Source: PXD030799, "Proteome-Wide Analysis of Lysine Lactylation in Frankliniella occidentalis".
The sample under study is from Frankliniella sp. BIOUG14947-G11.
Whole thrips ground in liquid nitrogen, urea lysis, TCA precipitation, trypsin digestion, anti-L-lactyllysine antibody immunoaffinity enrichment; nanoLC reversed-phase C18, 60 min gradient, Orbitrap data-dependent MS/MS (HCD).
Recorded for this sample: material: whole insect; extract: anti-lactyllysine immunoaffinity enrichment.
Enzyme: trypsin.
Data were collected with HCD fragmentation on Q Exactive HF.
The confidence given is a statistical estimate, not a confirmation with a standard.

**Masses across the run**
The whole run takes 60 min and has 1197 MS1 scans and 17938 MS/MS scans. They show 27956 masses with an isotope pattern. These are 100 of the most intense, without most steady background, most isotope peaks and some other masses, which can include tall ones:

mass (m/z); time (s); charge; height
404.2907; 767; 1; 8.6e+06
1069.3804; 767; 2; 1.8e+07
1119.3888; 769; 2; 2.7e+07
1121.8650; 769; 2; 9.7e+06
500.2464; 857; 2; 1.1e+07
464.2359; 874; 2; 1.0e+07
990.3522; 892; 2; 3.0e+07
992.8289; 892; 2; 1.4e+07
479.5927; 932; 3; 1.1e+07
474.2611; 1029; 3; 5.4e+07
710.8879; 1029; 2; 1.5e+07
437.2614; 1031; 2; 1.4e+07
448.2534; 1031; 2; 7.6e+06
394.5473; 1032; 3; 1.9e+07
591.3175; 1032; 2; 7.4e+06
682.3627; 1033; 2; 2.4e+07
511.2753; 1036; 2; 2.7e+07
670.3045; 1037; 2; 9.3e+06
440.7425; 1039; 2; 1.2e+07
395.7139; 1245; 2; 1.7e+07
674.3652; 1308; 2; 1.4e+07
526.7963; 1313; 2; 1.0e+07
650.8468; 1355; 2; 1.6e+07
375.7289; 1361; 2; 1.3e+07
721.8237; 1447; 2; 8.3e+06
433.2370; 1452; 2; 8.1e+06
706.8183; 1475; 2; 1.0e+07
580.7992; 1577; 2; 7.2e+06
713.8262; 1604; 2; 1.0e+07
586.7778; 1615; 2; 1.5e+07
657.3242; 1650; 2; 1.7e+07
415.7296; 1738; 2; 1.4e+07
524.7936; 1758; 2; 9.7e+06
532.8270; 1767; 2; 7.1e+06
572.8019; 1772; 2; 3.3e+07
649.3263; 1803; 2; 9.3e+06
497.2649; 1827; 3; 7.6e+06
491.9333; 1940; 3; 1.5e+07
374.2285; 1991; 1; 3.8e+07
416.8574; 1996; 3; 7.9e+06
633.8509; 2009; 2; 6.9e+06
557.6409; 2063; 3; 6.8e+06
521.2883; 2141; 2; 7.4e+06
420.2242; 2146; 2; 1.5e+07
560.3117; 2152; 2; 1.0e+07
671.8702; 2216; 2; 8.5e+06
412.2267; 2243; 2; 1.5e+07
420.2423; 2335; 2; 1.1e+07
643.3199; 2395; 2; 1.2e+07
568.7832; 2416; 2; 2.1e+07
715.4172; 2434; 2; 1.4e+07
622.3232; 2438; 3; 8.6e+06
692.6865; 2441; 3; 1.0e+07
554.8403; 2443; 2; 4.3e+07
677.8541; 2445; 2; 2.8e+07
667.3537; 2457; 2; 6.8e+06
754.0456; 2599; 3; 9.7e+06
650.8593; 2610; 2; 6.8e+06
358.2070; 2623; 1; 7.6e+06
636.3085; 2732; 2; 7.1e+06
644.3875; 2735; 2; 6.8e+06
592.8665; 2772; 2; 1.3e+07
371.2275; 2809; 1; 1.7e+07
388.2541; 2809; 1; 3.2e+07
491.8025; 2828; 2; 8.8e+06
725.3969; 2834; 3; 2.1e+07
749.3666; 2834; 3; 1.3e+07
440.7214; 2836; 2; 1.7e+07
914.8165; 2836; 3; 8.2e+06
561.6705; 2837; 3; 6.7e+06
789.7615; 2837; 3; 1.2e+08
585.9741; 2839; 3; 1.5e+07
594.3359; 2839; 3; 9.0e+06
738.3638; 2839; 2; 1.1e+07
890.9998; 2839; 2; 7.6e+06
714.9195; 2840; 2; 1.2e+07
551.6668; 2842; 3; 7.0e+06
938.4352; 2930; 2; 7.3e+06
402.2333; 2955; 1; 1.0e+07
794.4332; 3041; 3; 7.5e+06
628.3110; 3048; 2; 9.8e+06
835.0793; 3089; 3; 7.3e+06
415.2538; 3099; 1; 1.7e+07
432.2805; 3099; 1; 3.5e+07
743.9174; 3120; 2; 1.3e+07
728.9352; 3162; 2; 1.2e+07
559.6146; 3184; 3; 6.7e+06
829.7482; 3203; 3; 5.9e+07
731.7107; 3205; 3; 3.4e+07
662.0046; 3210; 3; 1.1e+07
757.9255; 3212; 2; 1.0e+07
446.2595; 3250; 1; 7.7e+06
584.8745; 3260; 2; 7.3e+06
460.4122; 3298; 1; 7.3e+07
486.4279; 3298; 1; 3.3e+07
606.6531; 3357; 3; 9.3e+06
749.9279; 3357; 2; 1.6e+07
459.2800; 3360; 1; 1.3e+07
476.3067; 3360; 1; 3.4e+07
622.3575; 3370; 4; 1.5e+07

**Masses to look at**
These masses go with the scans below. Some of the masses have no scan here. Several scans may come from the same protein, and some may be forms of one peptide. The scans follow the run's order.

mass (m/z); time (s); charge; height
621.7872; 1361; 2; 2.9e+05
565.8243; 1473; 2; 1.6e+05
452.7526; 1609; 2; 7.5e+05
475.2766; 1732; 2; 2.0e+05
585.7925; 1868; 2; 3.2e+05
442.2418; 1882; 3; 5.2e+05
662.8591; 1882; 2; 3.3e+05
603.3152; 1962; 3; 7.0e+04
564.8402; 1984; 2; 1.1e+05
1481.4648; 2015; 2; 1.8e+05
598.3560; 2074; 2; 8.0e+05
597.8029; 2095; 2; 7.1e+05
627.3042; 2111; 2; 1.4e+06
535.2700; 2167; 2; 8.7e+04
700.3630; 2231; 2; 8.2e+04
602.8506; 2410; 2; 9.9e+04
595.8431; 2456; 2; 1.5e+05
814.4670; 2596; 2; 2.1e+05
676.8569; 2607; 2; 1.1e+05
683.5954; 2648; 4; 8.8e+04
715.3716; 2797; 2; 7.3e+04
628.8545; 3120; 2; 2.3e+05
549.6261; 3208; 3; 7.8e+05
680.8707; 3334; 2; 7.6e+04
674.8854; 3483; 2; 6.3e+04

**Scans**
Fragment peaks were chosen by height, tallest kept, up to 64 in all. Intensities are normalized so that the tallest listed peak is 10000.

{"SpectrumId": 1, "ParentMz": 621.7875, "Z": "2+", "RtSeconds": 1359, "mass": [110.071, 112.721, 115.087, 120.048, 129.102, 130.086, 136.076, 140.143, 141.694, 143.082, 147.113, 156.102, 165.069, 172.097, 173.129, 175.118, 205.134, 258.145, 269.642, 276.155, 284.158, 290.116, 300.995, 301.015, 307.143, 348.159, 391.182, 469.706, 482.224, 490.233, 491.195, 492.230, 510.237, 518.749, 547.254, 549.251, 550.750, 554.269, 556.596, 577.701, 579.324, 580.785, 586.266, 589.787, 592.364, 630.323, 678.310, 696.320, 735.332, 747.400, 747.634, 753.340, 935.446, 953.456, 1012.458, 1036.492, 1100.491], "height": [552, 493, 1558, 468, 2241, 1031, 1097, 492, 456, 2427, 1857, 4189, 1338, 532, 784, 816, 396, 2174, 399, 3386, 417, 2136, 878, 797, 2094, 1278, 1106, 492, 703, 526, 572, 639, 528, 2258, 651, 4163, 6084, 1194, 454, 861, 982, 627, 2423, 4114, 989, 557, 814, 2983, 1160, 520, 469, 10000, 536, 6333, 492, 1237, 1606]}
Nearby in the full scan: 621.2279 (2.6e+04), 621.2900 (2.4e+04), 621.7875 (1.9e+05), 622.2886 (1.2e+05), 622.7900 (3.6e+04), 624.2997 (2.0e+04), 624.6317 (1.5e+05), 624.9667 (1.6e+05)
Likeliest peptide: AAM[+15.9949]K[+72.0211]GFGTDEK
Match confidence: 0.90
Not ruled out: none
Source protein: Annexin (LOC113210171, A0A9C6XCZ6, Frankliniella occidentalis)
Explained peaks: 147.11 [y1], 276.16 [y2], 391.18 [y3], 492.23 [y4], 549.25 [y5], 696.32 [y6], 753.34 [y7], 953.46 [y8], 1100.49 [y9], 550.75 [y9 2+], 586.27 [y10 2+], 143.08 [b2], 290.12 [b3], 490.23 [b4], 547.25 [b5], 129.10 [y1-H2O], 130.09 [y1-NH3], 258.15 [y2-H2O], 678.31 [y6-H2O], 735.33 [y7-H2O], 935.45 [y8-H2O], 1036.49 [y9-CH4SO], 518.75 [y9-CH4SO 2+], 554.27 [y10-CH4SO 2+], 630.32 [b6-CH4SO], 115.09 [a2], 589.79 [precursor-CH4SO 2+], 348.16 [internal-M[+15.9949]K[+72.0211]]

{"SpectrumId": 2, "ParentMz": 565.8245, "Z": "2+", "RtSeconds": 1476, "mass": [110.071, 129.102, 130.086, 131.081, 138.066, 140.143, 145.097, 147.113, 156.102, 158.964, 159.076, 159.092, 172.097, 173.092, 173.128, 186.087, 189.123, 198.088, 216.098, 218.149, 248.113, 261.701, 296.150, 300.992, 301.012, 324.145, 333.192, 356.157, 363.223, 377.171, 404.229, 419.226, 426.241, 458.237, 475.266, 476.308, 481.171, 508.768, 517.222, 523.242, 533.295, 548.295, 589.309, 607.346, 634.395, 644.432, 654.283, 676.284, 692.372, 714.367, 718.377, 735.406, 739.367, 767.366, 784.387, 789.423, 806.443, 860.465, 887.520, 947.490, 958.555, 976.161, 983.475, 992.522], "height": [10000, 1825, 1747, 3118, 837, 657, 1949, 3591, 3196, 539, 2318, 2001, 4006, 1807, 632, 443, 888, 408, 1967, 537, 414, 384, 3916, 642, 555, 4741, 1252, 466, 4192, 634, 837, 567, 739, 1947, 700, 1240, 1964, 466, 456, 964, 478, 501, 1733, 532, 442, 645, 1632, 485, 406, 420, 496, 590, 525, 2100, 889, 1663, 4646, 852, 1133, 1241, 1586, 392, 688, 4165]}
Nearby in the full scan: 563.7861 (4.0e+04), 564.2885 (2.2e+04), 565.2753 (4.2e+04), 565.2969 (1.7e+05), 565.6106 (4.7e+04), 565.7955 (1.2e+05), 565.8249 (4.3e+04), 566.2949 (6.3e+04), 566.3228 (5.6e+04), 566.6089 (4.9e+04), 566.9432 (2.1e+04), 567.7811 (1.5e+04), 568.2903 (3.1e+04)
Likeliest peptide: TAADQK[+72.0211]VVVK
Match confidence: 0.40
Not ruled out: another sequence or form, 0.60
Source protein: Alanine--tRNA ligase (LOC113214285, A0A9C6U919, Frankliniella occidentalis), if the peptide is right
Explained peaks: 147.11 [y1], 644.43 [y5], 887.52 [y7], 958.56 [y8], 173.09 [b2], 129.10 [y1-H2O], 130.09 [y1-NH3], 145.10 [a2]

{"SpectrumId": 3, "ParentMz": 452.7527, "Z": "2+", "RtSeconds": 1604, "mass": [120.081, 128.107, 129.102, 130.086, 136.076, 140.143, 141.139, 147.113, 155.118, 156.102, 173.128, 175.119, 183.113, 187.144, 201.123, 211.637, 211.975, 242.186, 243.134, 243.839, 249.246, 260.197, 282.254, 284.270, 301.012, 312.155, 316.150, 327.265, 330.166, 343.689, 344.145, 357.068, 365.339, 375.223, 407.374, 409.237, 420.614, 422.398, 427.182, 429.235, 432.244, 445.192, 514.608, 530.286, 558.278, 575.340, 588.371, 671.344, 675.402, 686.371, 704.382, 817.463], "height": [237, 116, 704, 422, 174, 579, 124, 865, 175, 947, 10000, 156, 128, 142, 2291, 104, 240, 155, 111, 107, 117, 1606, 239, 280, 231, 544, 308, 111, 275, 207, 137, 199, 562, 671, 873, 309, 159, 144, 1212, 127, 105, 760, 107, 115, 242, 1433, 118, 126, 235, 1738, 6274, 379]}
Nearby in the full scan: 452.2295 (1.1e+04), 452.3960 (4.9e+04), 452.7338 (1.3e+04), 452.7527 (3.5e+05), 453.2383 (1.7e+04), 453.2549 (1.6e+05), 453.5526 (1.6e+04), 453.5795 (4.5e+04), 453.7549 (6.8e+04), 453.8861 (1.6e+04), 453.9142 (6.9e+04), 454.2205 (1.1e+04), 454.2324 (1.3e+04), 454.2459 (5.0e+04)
Likeliest peptide: SLEK[+72.0211]DLK
Match confidence: 0.75
Not ruled out: another sequence or form, 0.25
Source protein: Annexin (LOC113210171, A0A9C6XCZ6, Frankliniella occidentalis), if the peptide is right
Explained peaks: 147.11 [y1], 260.20 [y2], 375.22 [y3], 575.34 [y4], 704.38 [y5], 817.46 [y6], 409.24 [y6 2+], 201.12 [b2], 330.17 [b3], 530.29 [b4], 129.10 [y1-H2O], 130.09 [y1-NH3], 242.19 [y2-H2O], 686.37 [y5-H2O], 343.69 [y5-H2O 2+], 183.11 [b2-H2O], 312.16 [b3-H2O], 173.13 [a2], 243.13 [internal-LE], 316.15 [internal-K[+72.0211]D], 427.18 [internal-EK[+72.0211]D-H2O], 429.24 [internal-K[+72.0211]DL], 445.19 [internal-EK[+72.0211]D], 558.28 [internal-LEK[+72.0211]D]

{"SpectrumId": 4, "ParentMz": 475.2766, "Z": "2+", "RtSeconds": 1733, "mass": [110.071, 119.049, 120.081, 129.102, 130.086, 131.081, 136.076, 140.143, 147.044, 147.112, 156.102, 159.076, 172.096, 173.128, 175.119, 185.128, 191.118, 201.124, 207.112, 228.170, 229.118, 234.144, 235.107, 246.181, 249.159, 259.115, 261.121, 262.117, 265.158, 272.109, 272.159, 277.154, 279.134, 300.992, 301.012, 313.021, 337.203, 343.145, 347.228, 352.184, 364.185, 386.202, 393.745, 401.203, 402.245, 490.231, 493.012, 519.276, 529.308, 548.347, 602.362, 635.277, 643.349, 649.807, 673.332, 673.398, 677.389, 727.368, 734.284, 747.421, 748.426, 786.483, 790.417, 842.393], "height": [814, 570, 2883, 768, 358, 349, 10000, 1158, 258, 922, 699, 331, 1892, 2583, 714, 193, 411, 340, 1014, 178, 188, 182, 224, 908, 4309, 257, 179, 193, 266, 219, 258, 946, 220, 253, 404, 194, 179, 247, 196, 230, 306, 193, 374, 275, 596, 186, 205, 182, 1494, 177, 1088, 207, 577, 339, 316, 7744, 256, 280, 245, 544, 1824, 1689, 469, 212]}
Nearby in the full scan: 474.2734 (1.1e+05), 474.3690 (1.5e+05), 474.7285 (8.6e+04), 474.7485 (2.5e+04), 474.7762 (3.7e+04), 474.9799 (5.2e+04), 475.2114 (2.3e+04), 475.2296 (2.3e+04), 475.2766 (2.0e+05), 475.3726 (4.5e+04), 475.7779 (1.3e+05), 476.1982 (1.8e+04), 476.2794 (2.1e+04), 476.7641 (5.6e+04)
Likeliest peptide: YLAK[+72.0211]NLR
Match confidence: 0.90
Not ruled out: none
Source protein: Uncharacterized protein LOC113209043 (LOC113209043, A0A9C6X9W9, Frankliniella occidentalis)
Explained peaks: 175.12 [y1], 402.25 [y3], 602.36 [y4], 673.40 [y5], 337.20 [y5 2+], 786.48 [y6], 393.75 [y6 2+], 277.15 [b2], 249.16 [a2], 185.13 [internal-LA], 272.16 [internal-AK[+72.0211]], 386.20 [internal-AK[+72.0211]N], 136.08 [immonium Y]

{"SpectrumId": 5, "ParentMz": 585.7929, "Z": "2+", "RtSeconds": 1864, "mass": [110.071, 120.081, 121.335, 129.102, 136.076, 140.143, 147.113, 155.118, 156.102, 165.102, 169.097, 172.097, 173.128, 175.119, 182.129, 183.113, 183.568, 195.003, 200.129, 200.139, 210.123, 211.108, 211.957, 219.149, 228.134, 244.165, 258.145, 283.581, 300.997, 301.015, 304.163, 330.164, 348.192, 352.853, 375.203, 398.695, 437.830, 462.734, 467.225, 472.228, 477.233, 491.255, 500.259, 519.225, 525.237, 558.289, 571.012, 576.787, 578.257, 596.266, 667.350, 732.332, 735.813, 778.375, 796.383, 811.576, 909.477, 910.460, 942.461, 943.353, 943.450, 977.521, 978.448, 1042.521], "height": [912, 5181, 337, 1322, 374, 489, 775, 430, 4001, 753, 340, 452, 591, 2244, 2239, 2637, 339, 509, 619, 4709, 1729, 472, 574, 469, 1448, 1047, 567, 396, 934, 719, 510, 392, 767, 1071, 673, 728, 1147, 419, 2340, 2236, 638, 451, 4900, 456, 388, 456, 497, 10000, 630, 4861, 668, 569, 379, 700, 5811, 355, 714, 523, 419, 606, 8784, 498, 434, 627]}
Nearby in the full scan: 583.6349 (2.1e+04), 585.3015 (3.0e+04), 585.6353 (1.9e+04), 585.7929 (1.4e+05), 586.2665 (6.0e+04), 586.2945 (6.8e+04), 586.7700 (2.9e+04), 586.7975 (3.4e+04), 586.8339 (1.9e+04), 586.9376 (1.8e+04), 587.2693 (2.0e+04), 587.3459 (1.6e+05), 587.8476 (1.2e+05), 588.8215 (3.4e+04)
Likeliest peptide: QVFK[+72.0211]EYER
Match confidence: 0.90
Not ruled out: none
Source protein: Annexin (LOC113210171, A0A9C6XCZ6, Frankliniella occidentalis)
Explained peaks: 175.12 [y1], 304.16 [y2], 467.23 [y3], 596.27 [y4], 796.38 [y5], 398.70 [y5 2+], 943.45 [y6], 472.23 [y6 2+], 1042.52 [y7], 228.13 [b2], 375.20 [b3], 578.26 [y4-H2O], 778.38 [y5-H2O], 210.12 [b2-H2O], 211.11 [b2-NH3], 558.29 [b4-NH3], 978.45 [b7-H2O], 200.14 [a2], 576.79 [precursor-H2O 2+], 330.16 [internal-K[+72.0211]E], 348.19 [internal-FK[+72.0211]], 477.23 [internal-FK[+72.0211]E], 120.08 [immonium F], 136.08 [immonium Y]

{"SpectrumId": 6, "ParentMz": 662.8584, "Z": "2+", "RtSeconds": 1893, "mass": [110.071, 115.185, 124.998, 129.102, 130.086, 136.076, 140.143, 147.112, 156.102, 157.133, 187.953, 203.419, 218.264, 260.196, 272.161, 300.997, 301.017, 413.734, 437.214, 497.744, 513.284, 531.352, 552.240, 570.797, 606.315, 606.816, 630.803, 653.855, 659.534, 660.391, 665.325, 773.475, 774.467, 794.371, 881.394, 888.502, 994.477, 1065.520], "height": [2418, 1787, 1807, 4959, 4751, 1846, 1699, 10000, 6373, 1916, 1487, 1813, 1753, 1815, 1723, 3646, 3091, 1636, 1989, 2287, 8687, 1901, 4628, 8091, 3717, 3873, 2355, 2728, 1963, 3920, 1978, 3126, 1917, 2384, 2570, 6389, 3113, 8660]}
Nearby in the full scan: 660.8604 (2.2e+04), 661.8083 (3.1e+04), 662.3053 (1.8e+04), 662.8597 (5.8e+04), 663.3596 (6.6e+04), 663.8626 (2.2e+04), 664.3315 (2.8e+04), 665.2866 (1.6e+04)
Likeliest peptide: LADHDIEK[+72.0211]AIK
Match confidence: 0.90
Not ruled out: none
Source protein: Annexin (LOC113210171, A0A9C6XCZ6, Frankliniella occidentalis)
Explained peaks: 147.11 [y1], 260.20 [y2], 531.35 [y4], 660.39 [y5], 773.48 [y6], 888.50 [y7], 513.28 [y8 2+], 570.80 [y9 2+], 606.32 [y10 2+], 437.21 [b4], 552.24 [b5], 665.33 [b6], 794.37 [b7], 994.48 [b8], 497.74 [b8 2+], 1065.52 [b9], 129.10 [y1-H2O], 130.09 [y1-NH3], 157.13 [a2], 272.16 [a3], 653.86 [precursor-H2O 2+], 110.07 [immonium H], 606.82 [y10 2+ iso1]

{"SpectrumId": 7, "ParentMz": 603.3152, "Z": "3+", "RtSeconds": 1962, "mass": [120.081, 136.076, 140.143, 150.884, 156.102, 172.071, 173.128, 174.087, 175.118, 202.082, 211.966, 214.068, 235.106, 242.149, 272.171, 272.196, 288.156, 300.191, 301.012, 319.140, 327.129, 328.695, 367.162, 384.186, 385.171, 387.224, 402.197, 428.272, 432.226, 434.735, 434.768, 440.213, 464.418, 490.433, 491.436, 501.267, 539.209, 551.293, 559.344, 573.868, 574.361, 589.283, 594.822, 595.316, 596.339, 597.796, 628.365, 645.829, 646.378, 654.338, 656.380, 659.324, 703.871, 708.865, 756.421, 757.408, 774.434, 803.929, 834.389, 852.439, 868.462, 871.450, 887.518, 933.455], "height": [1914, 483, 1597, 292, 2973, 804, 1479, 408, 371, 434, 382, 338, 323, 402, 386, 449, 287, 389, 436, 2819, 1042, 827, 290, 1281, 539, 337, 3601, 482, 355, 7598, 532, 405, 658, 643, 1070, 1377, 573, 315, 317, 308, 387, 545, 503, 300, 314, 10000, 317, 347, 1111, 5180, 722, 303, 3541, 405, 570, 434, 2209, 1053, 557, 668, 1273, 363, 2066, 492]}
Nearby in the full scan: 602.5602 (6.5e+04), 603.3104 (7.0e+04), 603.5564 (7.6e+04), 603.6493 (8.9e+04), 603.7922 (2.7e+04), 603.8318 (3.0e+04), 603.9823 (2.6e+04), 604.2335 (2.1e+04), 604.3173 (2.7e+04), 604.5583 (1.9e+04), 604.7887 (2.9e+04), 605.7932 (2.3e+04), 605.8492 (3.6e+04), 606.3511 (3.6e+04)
Likeliest peptide: NSK[+72.0211]VLPGGDPDVERPR
Match confidence: 0.90
Not ruled out: none
Source protein: Microsomal glutathione S-transferase 1 (LOC113209699, A0A9C6XVR9, Frankliniella occidentalis)
Explained peaks: 175.12 [y1], 272.17 [y2], 428.27 [y3], 656.38 [y5], 328.70 [y5 2+], 868.46 [y7], 434.74 [y7 2+], 597.80 [y11 2+], 654.34 [y12 2+], 703.87 [y13 2+], 803.93 [y14 2+], 202.08 [b2], 402.20 [b3], 501.27 [b4], 589.28 [y11-NH3 2+], 645.83 [y12-NH3 2+], 384.19 [b3-H2O], 385.17 [b3-NH3], 596.34 [b5-H2O], 174.09 [a2], 272.20 [internal-K[+72.0211]V-CO], 288.16 [internal-SK[+72.0211]], 300.19 [internal-K[+72.0211]V], 327.13 [internal-PGGD], 387.22 [internal-SK[+72.0211]V], 539.21 [internal-PGGDPD]

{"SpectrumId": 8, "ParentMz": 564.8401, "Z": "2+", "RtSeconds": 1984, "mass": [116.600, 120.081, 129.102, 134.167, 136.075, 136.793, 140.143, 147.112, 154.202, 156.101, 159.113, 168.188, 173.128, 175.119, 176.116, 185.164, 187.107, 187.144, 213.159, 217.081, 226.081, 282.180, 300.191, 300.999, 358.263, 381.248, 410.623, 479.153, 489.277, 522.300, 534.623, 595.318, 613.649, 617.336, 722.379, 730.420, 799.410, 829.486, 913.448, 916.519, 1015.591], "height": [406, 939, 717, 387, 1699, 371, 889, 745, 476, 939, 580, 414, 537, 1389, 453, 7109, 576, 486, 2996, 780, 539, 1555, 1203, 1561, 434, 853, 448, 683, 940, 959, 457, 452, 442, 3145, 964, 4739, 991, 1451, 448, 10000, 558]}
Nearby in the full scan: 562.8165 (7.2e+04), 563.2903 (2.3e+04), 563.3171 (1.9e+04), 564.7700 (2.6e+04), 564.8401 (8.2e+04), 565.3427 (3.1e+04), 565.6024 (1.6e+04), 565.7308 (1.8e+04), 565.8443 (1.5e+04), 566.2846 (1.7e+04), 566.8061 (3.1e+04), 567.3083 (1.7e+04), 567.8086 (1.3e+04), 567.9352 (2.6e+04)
Likeliest peptide: LVSVIQNK[+72.0211]R
Match confidence: 0.90
Not ruled out: none
Source protein: Alanine--tRNA ligase (LOC113214285, A0A9C6U919, Frankliniella occidentalis)
Explained peaks: 175.12 [y1], 489.28 [y3], 617.34 [y4], 730.42 [y5], 829.49 [y6], 916.52 [y7], 1015.59 [y8], 213.16 [b2], 300.19 [b3], 282.18 [b3-H2O], 381.25 [b4-H2O], 185.16 [a2], 159.11 [internal-VS-CO], 187.11 [internal-VS]

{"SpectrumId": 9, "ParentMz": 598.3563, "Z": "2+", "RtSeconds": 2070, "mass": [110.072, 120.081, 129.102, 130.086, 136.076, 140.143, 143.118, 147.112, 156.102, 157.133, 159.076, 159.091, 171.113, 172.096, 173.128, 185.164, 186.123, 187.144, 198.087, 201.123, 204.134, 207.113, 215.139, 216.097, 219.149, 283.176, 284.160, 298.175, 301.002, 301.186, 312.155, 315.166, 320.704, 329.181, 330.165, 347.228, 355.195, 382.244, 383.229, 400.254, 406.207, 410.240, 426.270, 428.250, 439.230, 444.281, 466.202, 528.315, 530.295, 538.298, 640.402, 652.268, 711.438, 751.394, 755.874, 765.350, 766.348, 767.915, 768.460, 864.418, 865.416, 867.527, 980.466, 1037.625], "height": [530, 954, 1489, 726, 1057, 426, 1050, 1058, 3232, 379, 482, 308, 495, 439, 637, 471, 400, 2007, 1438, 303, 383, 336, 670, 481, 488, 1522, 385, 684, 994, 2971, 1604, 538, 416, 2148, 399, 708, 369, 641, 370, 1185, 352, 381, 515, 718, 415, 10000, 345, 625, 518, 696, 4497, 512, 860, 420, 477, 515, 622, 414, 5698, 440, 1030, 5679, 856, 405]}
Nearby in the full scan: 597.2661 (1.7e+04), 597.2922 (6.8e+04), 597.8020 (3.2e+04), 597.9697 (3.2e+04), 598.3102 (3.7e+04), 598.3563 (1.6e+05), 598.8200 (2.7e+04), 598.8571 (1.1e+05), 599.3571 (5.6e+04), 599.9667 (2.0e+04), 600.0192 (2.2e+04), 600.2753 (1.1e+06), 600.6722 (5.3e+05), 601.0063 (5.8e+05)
Likeliest peptide: GTGIVGAPVPK[+72.0211]K
Match confidence: 0.90
Not ruled out: none
Source protein: Small ribosomal subunit protein uS5 (LOC113216669, A0A6J1TG23, Frankliniella occidentalis)
Explained peaks: 147.11 [y1], 347.23 [y2], 444.28 [y3], 640.40 [y5], 711.44 [y6], 768.46 [y7], 867.53 [y8], 1037.63 [y10], 159.08 [b2], 216.10 [b3], 329.18 [b4], 428.25 [b5], 129.10 [y1-H2O], 130.09 [y1-NH3], 426.27 [y3-H2O], 198.09 [b3-H2O], 410.24 [b5-H2O], 538.30 [b7-H2O], 301.19 [a4], 400.25 [a5], 143.12 [internal-GI-CO], 171.11 [internal-GI], 298.18 [internal-PK[+72.0211]]

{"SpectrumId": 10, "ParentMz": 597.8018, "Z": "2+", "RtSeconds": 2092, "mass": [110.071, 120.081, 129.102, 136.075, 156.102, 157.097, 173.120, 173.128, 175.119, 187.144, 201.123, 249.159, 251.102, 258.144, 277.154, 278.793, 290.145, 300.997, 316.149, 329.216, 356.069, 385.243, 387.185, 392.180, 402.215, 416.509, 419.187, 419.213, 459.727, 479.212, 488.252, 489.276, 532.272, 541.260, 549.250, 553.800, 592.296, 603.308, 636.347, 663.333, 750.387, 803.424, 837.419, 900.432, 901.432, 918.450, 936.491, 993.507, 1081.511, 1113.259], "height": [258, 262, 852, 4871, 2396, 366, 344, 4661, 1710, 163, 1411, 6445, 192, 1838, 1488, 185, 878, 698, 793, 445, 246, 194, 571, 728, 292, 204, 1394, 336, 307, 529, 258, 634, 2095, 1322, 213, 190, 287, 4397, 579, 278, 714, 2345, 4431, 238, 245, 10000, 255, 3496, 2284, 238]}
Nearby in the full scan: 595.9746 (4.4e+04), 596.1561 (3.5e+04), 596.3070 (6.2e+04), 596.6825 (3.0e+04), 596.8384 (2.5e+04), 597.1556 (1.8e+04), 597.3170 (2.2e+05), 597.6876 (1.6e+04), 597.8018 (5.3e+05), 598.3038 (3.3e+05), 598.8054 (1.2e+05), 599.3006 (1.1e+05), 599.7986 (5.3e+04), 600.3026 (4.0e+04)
Likeliest peptide: LYDK[+72.0211]ALEDR
Match confidence: 0.90
Not ruled out: none
Source protein: Annexin (LOC113210171, A0A9C6XCZ6, Frankliniella occidentalis)
Explained peaks: 175.12 [y1], 290.15 [y2], 419.19 [y3], 532.27 [y4], 603.31 [y5], 803.42 [y6], 402.22 [y6 2+], 918.45 [y7], 459.73 [y7 2+], 1081.51 [y8], 541.26 [y8 2+], 277.15 [b2], 392.18 [b3], 592.30 [b4], 663.33 [b5], 900.43 [y7-H2O], 901.43 [y7-NH3], 249.16 [a2], 316.15 [internal-DK[+72.0211]], 385.24 [internal-K[+72.0211]AL], 387.19 [internal-DK[+72.0211]A], 479.21 [internal-YDK[+72.0211]], 136.08 [immonium Y]

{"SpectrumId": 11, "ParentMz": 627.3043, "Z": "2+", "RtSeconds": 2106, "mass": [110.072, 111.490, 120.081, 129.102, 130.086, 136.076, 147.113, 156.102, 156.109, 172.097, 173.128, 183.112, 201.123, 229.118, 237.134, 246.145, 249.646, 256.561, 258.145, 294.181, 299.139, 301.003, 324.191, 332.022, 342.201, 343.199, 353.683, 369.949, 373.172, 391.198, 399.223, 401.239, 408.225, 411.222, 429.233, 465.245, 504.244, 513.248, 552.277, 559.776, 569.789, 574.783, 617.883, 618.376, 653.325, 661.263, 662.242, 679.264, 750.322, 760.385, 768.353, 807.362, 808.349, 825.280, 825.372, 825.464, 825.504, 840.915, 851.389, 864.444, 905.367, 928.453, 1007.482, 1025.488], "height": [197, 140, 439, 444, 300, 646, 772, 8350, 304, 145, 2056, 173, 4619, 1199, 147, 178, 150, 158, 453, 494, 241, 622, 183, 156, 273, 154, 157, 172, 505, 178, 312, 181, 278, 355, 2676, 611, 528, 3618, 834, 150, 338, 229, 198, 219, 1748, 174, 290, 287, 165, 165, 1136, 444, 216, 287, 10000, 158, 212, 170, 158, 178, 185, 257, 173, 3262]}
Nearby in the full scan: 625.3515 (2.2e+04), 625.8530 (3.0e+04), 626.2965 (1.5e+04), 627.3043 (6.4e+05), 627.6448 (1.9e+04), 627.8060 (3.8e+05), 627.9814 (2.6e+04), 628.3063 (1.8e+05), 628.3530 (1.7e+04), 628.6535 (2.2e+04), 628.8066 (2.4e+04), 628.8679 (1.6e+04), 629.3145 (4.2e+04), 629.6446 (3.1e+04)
Likeliest peptide: DLK[+72.0211]GDTSGNFK
Match confidence: 0.90
Not ruled out: none
Source protein: Annexin (LOC113210171, A0A9C6XCZ6, Frankliniella occidentalis)
Explained peaks: 147.11 [y1], 294.18 [y2], 408.23 [y3], 465.25 [y4], 552.28 [y5], 653.33 [y6], 768.35 [y7], 825.37 [y8], 1025.49 [y9], 513.25 [y9 2+], 569.79 [y10 2+], 229.12 [b2], 429.23 [b3], 129.10 [y1-H2O], 130.09 [y1-NH3], 391.20 [y3-NH3], 807.36 [y8-H2O], 808.35 [y8-NH3], 1007.48 [y9-H2O], 504.24 [y9-H2O 2+], 411.22 [b3-H2O], 201.12 [a2], 401.24 [a3], 258.15 [internal-K[+72.0211]G], 373.17 [internal-K[+72.0211]GD], 120.08 [immonium F]

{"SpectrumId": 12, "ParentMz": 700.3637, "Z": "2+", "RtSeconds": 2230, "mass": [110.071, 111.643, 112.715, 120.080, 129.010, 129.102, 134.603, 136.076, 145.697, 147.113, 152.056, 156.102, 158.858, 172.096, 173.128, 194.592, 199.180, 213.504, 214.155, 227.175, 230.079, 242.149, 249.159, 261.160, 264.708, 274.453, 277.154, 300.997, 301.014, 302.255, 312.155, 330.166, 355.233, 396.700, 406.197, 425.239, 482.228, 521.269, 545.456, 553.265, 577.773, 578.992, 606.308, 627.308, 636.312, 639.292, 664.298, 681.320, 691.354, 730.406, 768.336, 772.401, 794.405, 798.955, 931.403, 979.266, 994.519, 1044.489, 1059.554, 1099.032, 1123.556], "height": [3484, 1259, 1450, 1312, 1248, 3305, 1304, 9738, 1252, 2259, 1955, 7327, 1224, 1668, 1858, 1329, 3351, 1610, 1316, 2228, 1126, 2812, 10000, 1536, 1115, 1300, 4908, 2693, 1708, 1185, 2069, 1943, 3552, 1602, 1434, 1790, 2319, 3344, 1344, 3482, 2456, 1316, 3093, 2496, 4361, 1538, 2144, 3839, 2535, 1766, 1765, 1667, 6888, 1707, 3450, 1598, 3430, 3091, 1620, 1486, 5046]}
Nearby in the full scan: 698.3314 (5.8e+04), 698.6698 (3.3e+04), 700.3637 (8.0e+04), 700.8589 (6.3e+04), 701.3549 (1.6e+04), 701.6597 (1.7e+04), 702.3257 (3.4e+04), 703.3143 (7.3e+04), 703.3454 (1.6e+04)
Likeliest peptide: YLEK[+72.0211]LQATM[+15.9949]SK
Match confidence: 0.90
Not ruled out: none
Source protein: Glutathione S-transferase theta-1 (LOC113202469, A0A6J1RZW4, Frankliniella occidentalis)
Explained peaks: 147.11 [y1], 482.23 [y4], 553.27 [y5], 681.32 [y6], 794.41 [y7], 994.52 [y8], 1123.56 [y9], 277.15 [b2], 406.20 [b3], 606.31 [b4], 627.31 [b10 2+], 129.10 [y1-H2O], 664.30 [y6-NH3], 730.41 [y7-CH4SO], 249.16 [a2], 691.35 [precursor-H2O 2+], 136.08 [immonium Y]

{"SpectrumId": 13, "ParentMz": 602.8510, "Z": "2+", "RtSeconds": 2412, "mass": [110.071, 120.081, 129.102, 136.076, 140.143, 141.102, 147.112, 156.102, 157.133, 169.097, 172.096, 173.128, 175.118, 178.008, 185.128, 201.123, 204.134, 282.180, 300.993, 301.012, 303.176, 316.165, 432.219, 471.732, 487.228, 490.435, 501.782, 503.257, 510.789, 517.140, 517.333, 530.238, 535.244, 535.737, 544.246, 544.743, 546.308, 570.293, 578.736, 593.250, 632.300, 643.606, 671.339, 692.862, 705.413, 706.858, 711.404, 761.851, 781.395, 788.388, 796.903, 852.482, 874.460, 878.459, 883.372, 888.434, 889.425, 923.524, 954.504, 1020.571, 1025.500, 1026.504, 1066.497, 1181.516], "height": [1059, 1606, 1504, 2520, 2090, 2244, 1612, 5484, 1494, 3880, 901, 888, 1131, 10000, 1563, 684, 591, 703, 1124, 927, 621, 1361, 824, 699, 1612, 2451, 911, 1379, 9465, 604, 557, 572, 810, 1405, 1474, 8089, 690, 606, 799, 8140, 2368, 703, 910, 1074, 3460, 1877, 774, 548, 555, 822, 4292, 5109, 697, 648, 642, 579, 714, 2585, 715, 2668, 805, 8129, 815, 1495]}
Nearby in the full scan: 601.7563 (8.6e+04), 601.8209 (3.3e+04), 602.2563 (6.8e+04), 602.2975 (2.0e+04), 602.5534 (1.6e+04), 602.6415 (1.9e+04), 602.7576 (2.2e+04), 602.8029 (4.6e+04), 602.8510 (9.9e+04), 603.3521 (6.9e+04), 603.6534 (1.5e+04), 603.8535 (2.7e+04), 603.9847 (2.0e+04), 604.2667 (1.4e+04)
Likeliest peptide: LAPAFTSGK[+72.0211]IK
Match confidence: 0.90
Not ruled out: none
Source protein: Cytochrome P450 6k1 (LOC113215010, A0A6J1T9V0, Frankliniella occidentalis)
Explained peaks: 147.11 [y1], 517.33 [y4], 705.41 [y6], 852.48 [y7], 923.52 [y8], 1020.57 [y9], 510.79 [y9 2+], 546.31 [y10 2+], 185.13 [b2], 282.18 [b3], 129.10 [y1-H2O], 501.78 [y9-H2O 2+], 157.13 [a2], 316.17 [internal-PAF], 120.08 [immonium F]

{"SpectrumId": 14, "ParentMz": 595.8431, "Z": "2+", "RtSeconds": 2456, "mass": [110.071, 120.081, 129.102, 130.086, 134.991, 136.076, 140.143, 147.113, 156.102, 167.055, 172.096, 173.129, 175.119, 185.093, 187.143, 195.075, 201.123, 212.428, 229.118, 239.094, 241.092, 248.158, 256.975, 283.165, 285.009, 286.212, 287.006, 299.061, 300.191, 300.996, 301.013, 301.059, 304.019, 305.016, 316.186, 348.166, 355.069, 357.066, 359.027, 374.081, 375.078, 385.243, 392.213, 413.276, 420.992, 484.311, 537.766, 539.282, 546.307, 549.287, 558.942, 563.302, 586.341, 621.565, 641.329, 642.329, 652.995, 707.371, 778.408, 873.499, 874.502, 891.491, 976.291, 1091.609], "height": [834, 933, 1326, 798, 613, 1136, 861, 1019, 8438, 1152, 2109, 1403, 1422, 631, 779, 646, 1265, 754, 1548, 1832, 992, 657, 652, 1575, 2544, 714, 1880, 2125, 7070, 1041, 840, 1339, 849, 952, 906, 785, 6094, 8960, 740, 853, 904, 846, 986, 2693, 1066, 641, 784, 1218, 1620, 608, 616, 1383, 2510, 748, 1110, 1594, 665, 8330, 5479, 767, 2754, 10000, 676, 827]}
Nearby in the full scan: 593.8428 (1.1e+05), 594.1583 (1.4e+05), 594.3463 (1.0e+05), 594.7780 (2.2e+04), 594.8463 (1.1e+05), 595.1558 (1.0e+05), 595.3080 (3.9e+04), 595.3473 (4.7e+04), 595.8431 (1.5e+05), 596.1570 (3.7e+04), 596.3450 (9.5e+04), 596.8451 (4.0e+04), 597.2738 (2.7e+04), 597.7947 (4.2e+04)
Likeliest peptide: VK[+72.0211]LAPAFTSGK
Match confidence: 0.90
Not ruled out: none
Source protein: Cytochrome P450 6k1 (LOC113215010, A0A6J1T9V0, Frankliniella occidentalis)
Explained peaks: 147.11 [y1], 392.21 [y4], 539.28 [y5], 707.37 [y7], 778.41 [y8], 891.49 [y9], 1091.61 [y10], 546.31 [y10 2+], 300.19 [b2], 413.28 [b3], 484.31 [b4], 129.10 [y1-H2O], 130.09 [y1-NH3], 283.17 [b2-NH3], 385.24 [internal-K[+72.0211]LA], 120.08 [immonium F]

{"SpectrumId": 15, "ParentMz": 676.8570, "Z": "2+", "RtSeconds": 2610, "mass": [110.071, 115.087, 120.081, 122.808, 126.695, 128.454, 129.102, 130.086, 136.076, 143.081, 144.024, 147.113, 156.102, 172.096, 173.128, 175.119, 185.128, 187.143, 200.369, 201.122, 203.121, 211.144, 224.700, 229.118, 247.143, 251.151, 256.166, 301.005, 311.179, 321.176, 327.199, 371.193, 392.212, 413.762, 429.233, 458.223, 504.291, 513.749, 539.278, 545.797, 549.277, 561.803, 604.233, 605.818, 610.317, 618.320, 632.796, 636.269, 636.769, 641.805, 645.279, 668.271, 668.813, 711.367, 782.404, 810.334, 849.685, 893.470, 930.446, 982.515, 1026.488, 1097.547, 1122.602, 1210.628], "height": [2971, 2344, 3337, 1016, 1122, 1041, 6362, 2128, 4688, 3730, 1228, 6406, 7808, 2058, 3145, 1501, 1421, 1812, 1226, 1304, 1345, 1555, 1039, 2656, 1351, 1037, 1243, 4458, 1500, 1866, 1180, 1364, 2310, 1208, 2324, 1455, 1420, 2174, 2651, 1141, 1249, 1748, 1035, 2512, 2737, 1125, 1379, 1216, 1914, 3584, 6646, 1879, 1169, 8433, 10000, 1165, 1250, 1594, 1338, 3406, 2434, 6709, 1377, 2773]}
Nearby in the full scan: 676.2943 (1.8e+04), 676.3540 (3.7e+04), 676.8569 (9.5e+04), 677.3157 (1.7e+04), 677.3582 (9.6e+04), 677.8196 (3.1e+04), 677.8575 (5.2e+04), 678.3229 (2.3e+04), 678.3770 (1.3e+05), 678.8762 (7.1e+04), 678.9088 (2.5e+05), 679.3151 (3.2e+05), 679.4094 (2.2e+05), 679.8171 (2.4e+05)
Likeliest peptide: AALDK[+72.0211]ATAFASSK
Match confidence: 0.90
Not ruled out: none
Source protein: Alanine--tRNA ligase (LOC113214285, A0A9C6U919, Frankliniella occidentalis)
Explained peaks: 147.11 [y1], 321.18 [y3], 392.21 [y4], 539.28 [y5], 610.32 [y6], 711.37 [y7], 782.40 [y8], 982.52 [y9], 1097.55 [y10], 549.28 [y10 2+], 1210.63 [y11], 605.82 [y11 2+], 143.08 [b2], 256.17 [b3], 371.19 [b4], 129.10 [y1-H2O], 130.09 [y1-NH3], 115.09 [a2], 185.13 [internal-AL], 201.12 [internal-LD-CO], 229.12 [internal-LD], 429.23 [internal-LDK[+72.0211]], 120.08 [immonium F]

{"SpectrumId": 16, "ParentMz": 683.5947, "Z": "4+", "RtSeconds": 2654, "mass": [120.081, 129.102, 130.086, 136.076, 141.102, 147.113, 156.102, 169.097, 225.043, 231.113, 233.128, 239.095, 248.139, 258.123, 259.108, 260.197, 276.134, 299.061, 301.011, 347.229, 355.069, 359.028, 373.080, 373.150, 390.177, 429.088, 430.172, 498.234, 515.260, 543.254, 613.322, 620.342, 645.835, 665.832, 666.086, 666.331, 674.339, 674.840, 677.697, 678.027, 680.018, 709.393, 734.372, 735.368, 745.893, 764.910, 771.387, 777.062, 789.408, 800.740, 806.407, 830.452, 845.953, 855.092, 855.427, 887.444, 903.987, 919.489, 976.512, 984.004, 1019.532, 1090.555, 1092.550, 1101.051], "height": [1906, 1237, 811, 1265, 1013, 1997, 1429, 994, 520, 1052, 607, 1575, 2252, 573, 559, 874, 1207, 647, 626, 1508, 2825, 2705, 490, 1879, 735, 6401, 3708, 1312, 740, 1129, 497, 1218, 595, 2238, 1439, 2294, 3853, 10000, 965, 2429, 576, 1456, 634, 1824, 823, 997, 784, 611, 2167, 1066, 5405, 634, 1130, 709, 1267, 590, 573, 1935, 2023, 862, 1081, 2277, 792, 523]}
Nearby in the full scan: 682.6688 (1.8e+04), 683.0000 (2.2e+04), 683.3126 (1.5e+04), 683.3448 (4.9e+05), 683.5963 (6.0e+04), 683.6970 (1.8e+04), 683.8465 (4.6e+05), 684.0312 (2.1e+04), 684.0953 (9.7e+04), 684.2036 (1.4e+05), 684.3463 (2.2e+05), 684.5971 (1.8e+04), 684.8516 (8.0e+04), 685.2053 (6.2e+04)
Likeliest peptide: APYAQYAEFLSK[+72.0211]NHRPVTQRPDA
Match confidence: 0.90
Not ruled out: none
Source protein: Small ribosomal subunit protein uS5 (LOC113216669, A0A6J1TG23, Frankliniella occidentalis)
Explained peaks: 645.84 [y11 2+], 745.89 [y12 2+], 789.41 [y13 2+], 845.95 [y14 2+], 919.49 [y15 2+], 613.32 [y15 3+], 984.00 [y16 2+], 1019.53 [y17 2+], 680.02 [y17 3+], 1101.05 [y18 2+], 734.37 [y18 3+], 777.06 [y19 3+], 800.74 [y20 3+], 855.09 [y21 3+], 887.44 [y22 3+], 665.83 [y22 4+], 169.10 [b2], 1092.55 [y18-NH3 2+], 141.10 [a2], 120.08 [immonium F], 136.08 [immonium Y], 666.09 [y22 4+ iso1], 666.33 [y22 4+ iso2], 855.43 [y21 3+ iso1]

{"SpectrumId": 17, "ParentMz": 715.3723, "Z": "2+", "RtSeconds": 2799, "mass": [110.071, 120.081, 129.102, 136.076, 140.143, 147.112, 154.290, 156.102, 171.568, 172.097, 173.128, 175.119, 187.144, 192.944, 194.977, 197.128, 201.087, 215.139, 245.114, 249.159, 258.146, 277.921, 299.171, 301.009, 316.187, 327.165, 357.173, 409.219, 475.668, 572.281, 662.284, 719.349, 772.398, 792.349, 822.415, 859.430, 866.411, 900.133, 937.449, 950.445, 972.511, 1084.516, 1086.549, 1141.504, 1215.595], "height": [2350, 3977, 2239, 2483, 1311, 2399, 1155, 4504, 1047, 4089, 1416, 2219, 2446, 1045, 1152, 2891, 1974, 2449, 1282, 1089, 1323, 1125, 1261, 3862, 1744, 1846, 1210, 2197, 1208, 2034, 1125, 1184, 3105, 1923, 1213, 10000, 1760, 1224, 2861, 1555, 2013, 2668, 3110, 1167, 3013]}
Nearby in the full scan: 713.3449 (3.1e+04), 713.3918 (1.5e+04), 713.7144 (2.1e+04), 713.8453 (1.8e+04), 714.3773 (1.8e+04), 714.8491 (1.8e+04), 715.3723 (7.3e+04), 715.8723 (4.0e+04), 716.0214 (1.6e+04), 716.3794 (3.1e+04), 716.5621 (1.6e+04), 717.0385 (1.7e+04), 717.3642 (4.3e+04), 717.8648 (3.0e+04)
Likeliest peptide: LTENLSK[+72.0211]YSFR
Match confidence: 0.90
Not ruled out: none
Source protein: Uncharacterized protein LOC113209043 (LOC113209043, A0A9C6X9W9, Frankliniella occidentalis)
Explained peaks: 175.12 [y1], 409.22 [y3], 572.28 [y4], 772.40 [y5], 859.43 [y6], 972.51 [y7], 1086.55 [y8], 1215.60 [y9], 215.14 [b2], 197.13 [b2-H2O], 187.14 [a2], 316.19 [a3], 120.08 [immonium F], 136.08 [immonium Y]

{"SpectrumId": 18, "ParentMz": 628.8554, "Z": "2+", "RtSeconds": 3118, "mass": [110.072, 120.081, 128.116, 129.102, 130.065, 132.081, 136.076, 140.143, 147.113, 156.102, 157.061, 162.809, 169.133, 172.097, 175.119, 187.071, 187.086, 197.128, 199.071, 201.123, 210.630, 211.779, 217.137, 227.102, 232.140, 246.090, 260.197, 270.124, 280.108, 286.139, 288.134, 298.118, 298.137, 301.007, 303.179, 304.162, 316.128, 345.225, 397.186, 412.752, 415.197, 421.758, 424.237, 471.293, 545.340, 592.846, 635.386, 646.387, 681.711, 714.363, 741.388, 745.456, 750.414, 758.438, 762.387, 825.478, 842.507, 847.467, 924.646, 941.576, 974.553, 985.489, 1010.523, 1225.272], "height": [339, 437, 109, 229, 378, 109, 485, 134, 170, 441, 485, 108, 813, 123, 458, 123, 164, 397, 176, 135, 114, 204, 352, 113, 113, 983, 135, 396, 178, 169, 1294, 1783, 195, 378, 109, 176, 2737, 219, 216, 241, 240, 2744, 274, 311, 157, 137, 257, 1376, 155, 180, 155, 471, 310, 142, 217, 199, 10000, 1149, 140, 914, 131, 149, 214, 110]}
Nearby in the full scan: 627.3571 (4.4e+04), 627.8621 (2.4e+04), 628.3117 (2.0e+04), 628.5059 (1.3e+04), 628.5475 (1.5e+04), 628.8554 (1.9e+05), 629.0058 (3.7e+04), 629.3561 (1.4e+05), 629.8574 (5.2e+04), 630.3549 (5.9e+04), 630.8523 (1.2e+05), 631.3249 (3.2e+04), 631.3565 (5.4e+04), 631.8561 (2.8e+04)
Likeliest peptide: EWVPVTK[+72.0211]LGR
Match confidence: 0.90
Not ruled out: none
Source protein: Small ribosomal subunit protein uS5 (LOC113216669, A0A6J1TG23, Frankliniella occidentalis)
Explained peaks: 175.12 [y1], 232.14 [y2], 345.23 [y3], 545.34 [y4], 646.39 [y5], 745.46 [y6], 842.51 [y7], 421.76 [y7 2+], 941.58 [y8], 471.29 [y8 2+], 316.13 [b2], 415.20 [b3], 825.48 [y7-NH3], 412.75 [y7-H2O 2+], 298.12 [b2-H2O], 397.19 [b3-H2O], 288.13 [a2], 169.13 [internal-VP-CO], 197.13 [internal-VP], 201.12 [internal-VT]

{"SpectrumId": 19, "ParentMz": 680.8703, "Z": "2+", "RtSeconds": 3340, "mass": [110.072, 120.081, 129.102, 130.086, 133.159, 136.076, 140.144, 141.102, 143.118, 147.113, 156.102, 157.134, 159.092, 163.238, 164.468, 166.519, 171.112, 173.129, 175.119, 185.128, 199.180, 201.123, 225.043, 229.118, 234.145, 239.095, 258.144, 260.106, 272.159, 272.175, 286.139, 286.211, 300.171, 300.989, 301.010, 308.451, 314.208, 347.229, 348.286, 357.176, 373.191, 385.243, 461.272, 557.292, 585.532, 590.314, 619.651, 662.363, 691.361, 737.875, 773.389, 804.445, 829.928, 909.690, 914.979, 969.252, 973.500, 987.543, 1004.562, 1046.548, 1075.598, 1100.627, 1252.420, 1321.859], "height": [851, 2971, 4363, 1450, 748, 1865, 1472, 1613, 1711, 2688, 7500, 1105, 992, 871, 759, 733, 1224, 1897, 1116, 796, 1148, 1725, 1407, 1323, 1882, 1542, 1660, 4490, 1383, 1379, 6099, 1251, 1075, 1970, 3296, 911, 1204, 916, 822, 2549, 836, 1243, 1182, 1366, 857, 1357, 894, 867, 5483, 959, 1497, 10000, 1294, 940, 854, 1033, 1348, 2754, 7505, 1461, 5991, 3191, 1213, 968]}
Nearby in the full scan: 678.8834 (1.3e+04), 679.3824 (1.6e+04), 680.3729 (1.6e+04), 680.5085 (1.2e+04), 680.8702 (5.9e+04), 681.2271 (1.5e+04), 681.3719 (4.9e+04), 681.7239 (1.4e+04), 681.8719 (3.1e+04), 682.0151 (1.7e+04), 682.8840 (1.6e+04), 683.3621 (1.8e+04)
Likeliest peptide: DGLAK[+72.0211]LTENLSK
Match confidence: 0.90
Not ruled out: none
Source protein: Uncharacterized protein LOC113209043 (LOC113209043, A0A9C6X9W9, Frankliniella occidentalis)
Explained peaks: 147.11 [y1], 234.15 [y2], 347.23 [y3], 461.27 [y4], 590.31 [y5], 691.36 [y6], 804.45 [y7], 1004.56 [y8], 1075.60 [y9], 286.14 [b3], 357.18 [b4], 557.29 [b5], 129.10 [y1-H2O], 130.09 [y1-NH3], 987.54 [y8-NH3], 258.14 [a3], 143.12 [internal-GL-CO], 157.13 [internal-LA-CO], 171.11 [internal-GL], 173.13 [internal-LS-CO], 185.13 [internal-LA], 201.12 [internal-LS], 272.16 [internal-AK[+72.0211]], 286.21 [internal-K[+72.0211]L-CO], 314.21 [internal-K[+72.0211]L], 385.24 [internal-LAK[+72.0211]]

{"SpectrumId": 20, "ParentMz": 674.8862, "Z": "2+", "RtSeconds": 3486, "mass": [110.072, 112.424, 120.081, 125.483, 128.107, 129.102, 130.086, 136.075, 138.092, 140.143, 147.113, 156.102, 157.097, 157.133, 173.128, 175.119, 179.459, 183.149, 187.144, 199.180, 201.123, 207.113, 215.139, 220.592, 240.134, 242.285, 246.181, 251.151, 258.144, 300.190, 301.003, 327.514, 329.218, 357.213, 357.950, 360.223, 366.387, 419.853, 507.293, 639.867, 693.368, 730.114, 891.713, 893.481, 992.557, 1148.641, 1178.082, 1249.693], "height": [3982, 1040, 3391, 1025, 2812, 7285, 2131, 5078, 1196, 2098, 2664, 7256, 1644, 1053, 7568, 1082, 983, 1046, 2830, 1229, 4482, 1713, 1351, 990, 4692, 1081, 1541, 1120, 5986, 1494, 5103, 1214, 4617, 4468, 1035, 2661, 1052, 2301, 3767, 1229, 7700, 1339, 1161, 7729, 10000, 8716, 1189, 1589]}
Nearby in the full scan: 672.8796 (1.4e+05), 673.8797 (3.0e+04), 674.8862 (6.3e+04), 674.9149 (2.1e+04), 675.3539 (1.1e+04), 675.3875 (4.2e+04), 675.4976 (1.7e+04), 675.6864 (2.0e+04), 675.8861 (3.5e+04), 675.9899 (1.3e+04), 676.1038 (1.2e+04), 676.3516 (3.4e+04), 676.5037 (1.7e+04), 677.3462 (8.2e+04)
Likeliest peptide: VTGVVK[+72.0211]WFNVK
Match confidence: 0.90
Not ruled out: none
Source protein: Y-box-binding protein 2-B isoform X1 (LOC113203495, A0A6J1S063, Frankliniella occidentalis)
Explained peaks: 147.11 [y1], 246.18 [y2], 360.22 [y3], 507.29 [y4], 693.37 [y5], 893.48 [y6], 992.56 [y7], 1148.64 [y9], 1249.69 [y10], 201.12 [b2], 258.14 [b3], 357.21 [b4], 129.10 [y1-H2O], 130.09 [y1-NH3], 240.13 [b3-H2O], 173.13 [a2], 329.22 [a4], 157.10 [internal-GV], 300.19 [internal-VK[+72.0211]], 120.08 [immonium F]

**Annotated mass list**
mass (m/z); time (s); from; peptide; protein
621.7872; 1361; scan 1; AAM[+15.9949]K[+72.0211]GFGTDEK; Annexin (A0A9C6XCZ6)
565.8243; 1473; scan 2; TAADQK[+72.0211]VVVK (only a guess); Alanine--tRNA ligase (A0A9C6U919), if the peptide is right
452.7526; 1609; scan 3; SLEK[+72.0211]DLK (uncertain); Annexin (A0A9C6XCZ6), if the peptide is right
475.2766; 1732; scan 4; YLAK[+72.0211]NLR; Uncharacterized protein LOC113209043 (A0A9C6X9W9)
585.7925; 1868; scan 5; QVFK[+72.0211]EYER; Annexin (A0A9C6XCZ6)
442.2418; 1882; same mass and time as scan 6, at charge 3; LADHDIEK[+72.0211]AIK; Annexin (A0A9C6XCZ6)
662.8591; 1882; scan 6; LADHDIEK[+72.0211]AIK; Annexin (A0A9C6XCZ6)
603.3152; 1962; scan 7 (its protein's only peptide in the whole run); NSK[+72.0211]VLPGGDPDVERPR; Microsomal glutathione S-transferase 1 (A0A9C6XVR9) (rests on one peptide)
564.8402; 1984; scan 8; LVSVIQNK[+72.0211]R; Alanine--tRNA ligase (A0A9C6U919)
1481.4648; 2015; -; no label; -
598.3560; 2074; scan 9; GTGIVGAPVPK[+72.0211]K; Small ribosomal subunit protein uS5 (A0A6J1TG23)
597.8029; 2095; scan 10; LYDK[+72.0211]ALEDR; Annexin (A0A9C6XCZ6)
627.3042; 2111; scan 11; DLK[+72.0211]GDTSGNFK; Annexin (A0A9C6XCZ6)
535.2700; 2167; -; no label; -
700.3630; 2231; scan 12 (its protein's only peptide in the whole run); YLEK[+72.0211]LQATM[+15.9949]SK; Glutathione S-transferase theta-1 (A0A6J1RZW4) (rests on one peptide)
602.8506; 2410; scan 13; LAPAFTSGK[+72.0211]IK; Cytochrome P450 6k1 (A0A6J1T9V0)
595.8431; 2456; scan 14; VK[+72.0211]LAPAFTSGK; Cytochrome P450 6k1 (A0A6J1T9V0)
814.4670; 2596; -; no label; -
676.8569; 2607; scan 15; AALDK[+72.0211]ATAFASSK; Alanine--tRNA ligase (A0A9C6U919)
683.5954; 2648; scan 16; APYAQYAEFLSK[+72.0211]NHRPVTQRPDA; Small ribosomal subunit protein uS5 (A0A6J1TG23)
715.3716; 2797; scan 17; LTENLSK[+72.0211]YSFR; Uncharacterized protein LOC113209043 (A0A9C6X9W9)
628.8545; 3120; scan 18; EWVPVTK[+72.0211]LGR; Small ribosomal subunit protein uS5 (A0A6J1TG23)
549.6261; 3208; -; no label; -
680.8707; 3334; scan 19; DGLAK[+72.0211]LTENLSK; Uncharacterized protein LOC113209043 (A0A9C6X9W9)
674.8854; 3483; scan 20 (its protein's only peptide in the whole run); VTGVVK[+72.0211]WFNVK; Y-box-binding protein 2-B isoform X1 (A0A6J1S063) (rests on one peptide)

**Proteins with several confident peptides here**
- Scans 1, 5, 6, 10 and 11: 5 peptides of Annexin (LOC113210171, A0A9C6XCZ6, Frankliniella occidentalis). These scans cover residues 30-40, 144-154, 212-230 and 295-303 of its 321 residues. Scan 3 may belong here too.
- Scans 4, 17 and 19: 3 peptides of Uncharacterized protein LOC113209043 (LOC113209043, A0A9C6X9W9, Frankliniella occidentalis). These scans cover residues 443-465 of its 613 residues.
- Scans 8 and 15: 2 peptides of Alanine--tRNA ligase (LOC113214285, A0A9C6U919, Frankliniella occidentalis). These scans cover residues 249-257 and 955-967 of its 1327 residues. Scan 2 may belong here too.
- Scans 9, 16 and 18: 3 peptides of Small ribosomal subunit protein uS5 (LOC113216669, A0A6J1TG23, Frankliniella occidentalis). These scans cover residues 46-55, 188-199 and 251-273 of its 273 residues.
- Scans 13 and 14: 2 peptides of Cytochrome P450 6k1 (LOC113215010, A0A6J1T9V0, Frankliniella occidentalis). These scans cover residues 135-147 of its 534 residues.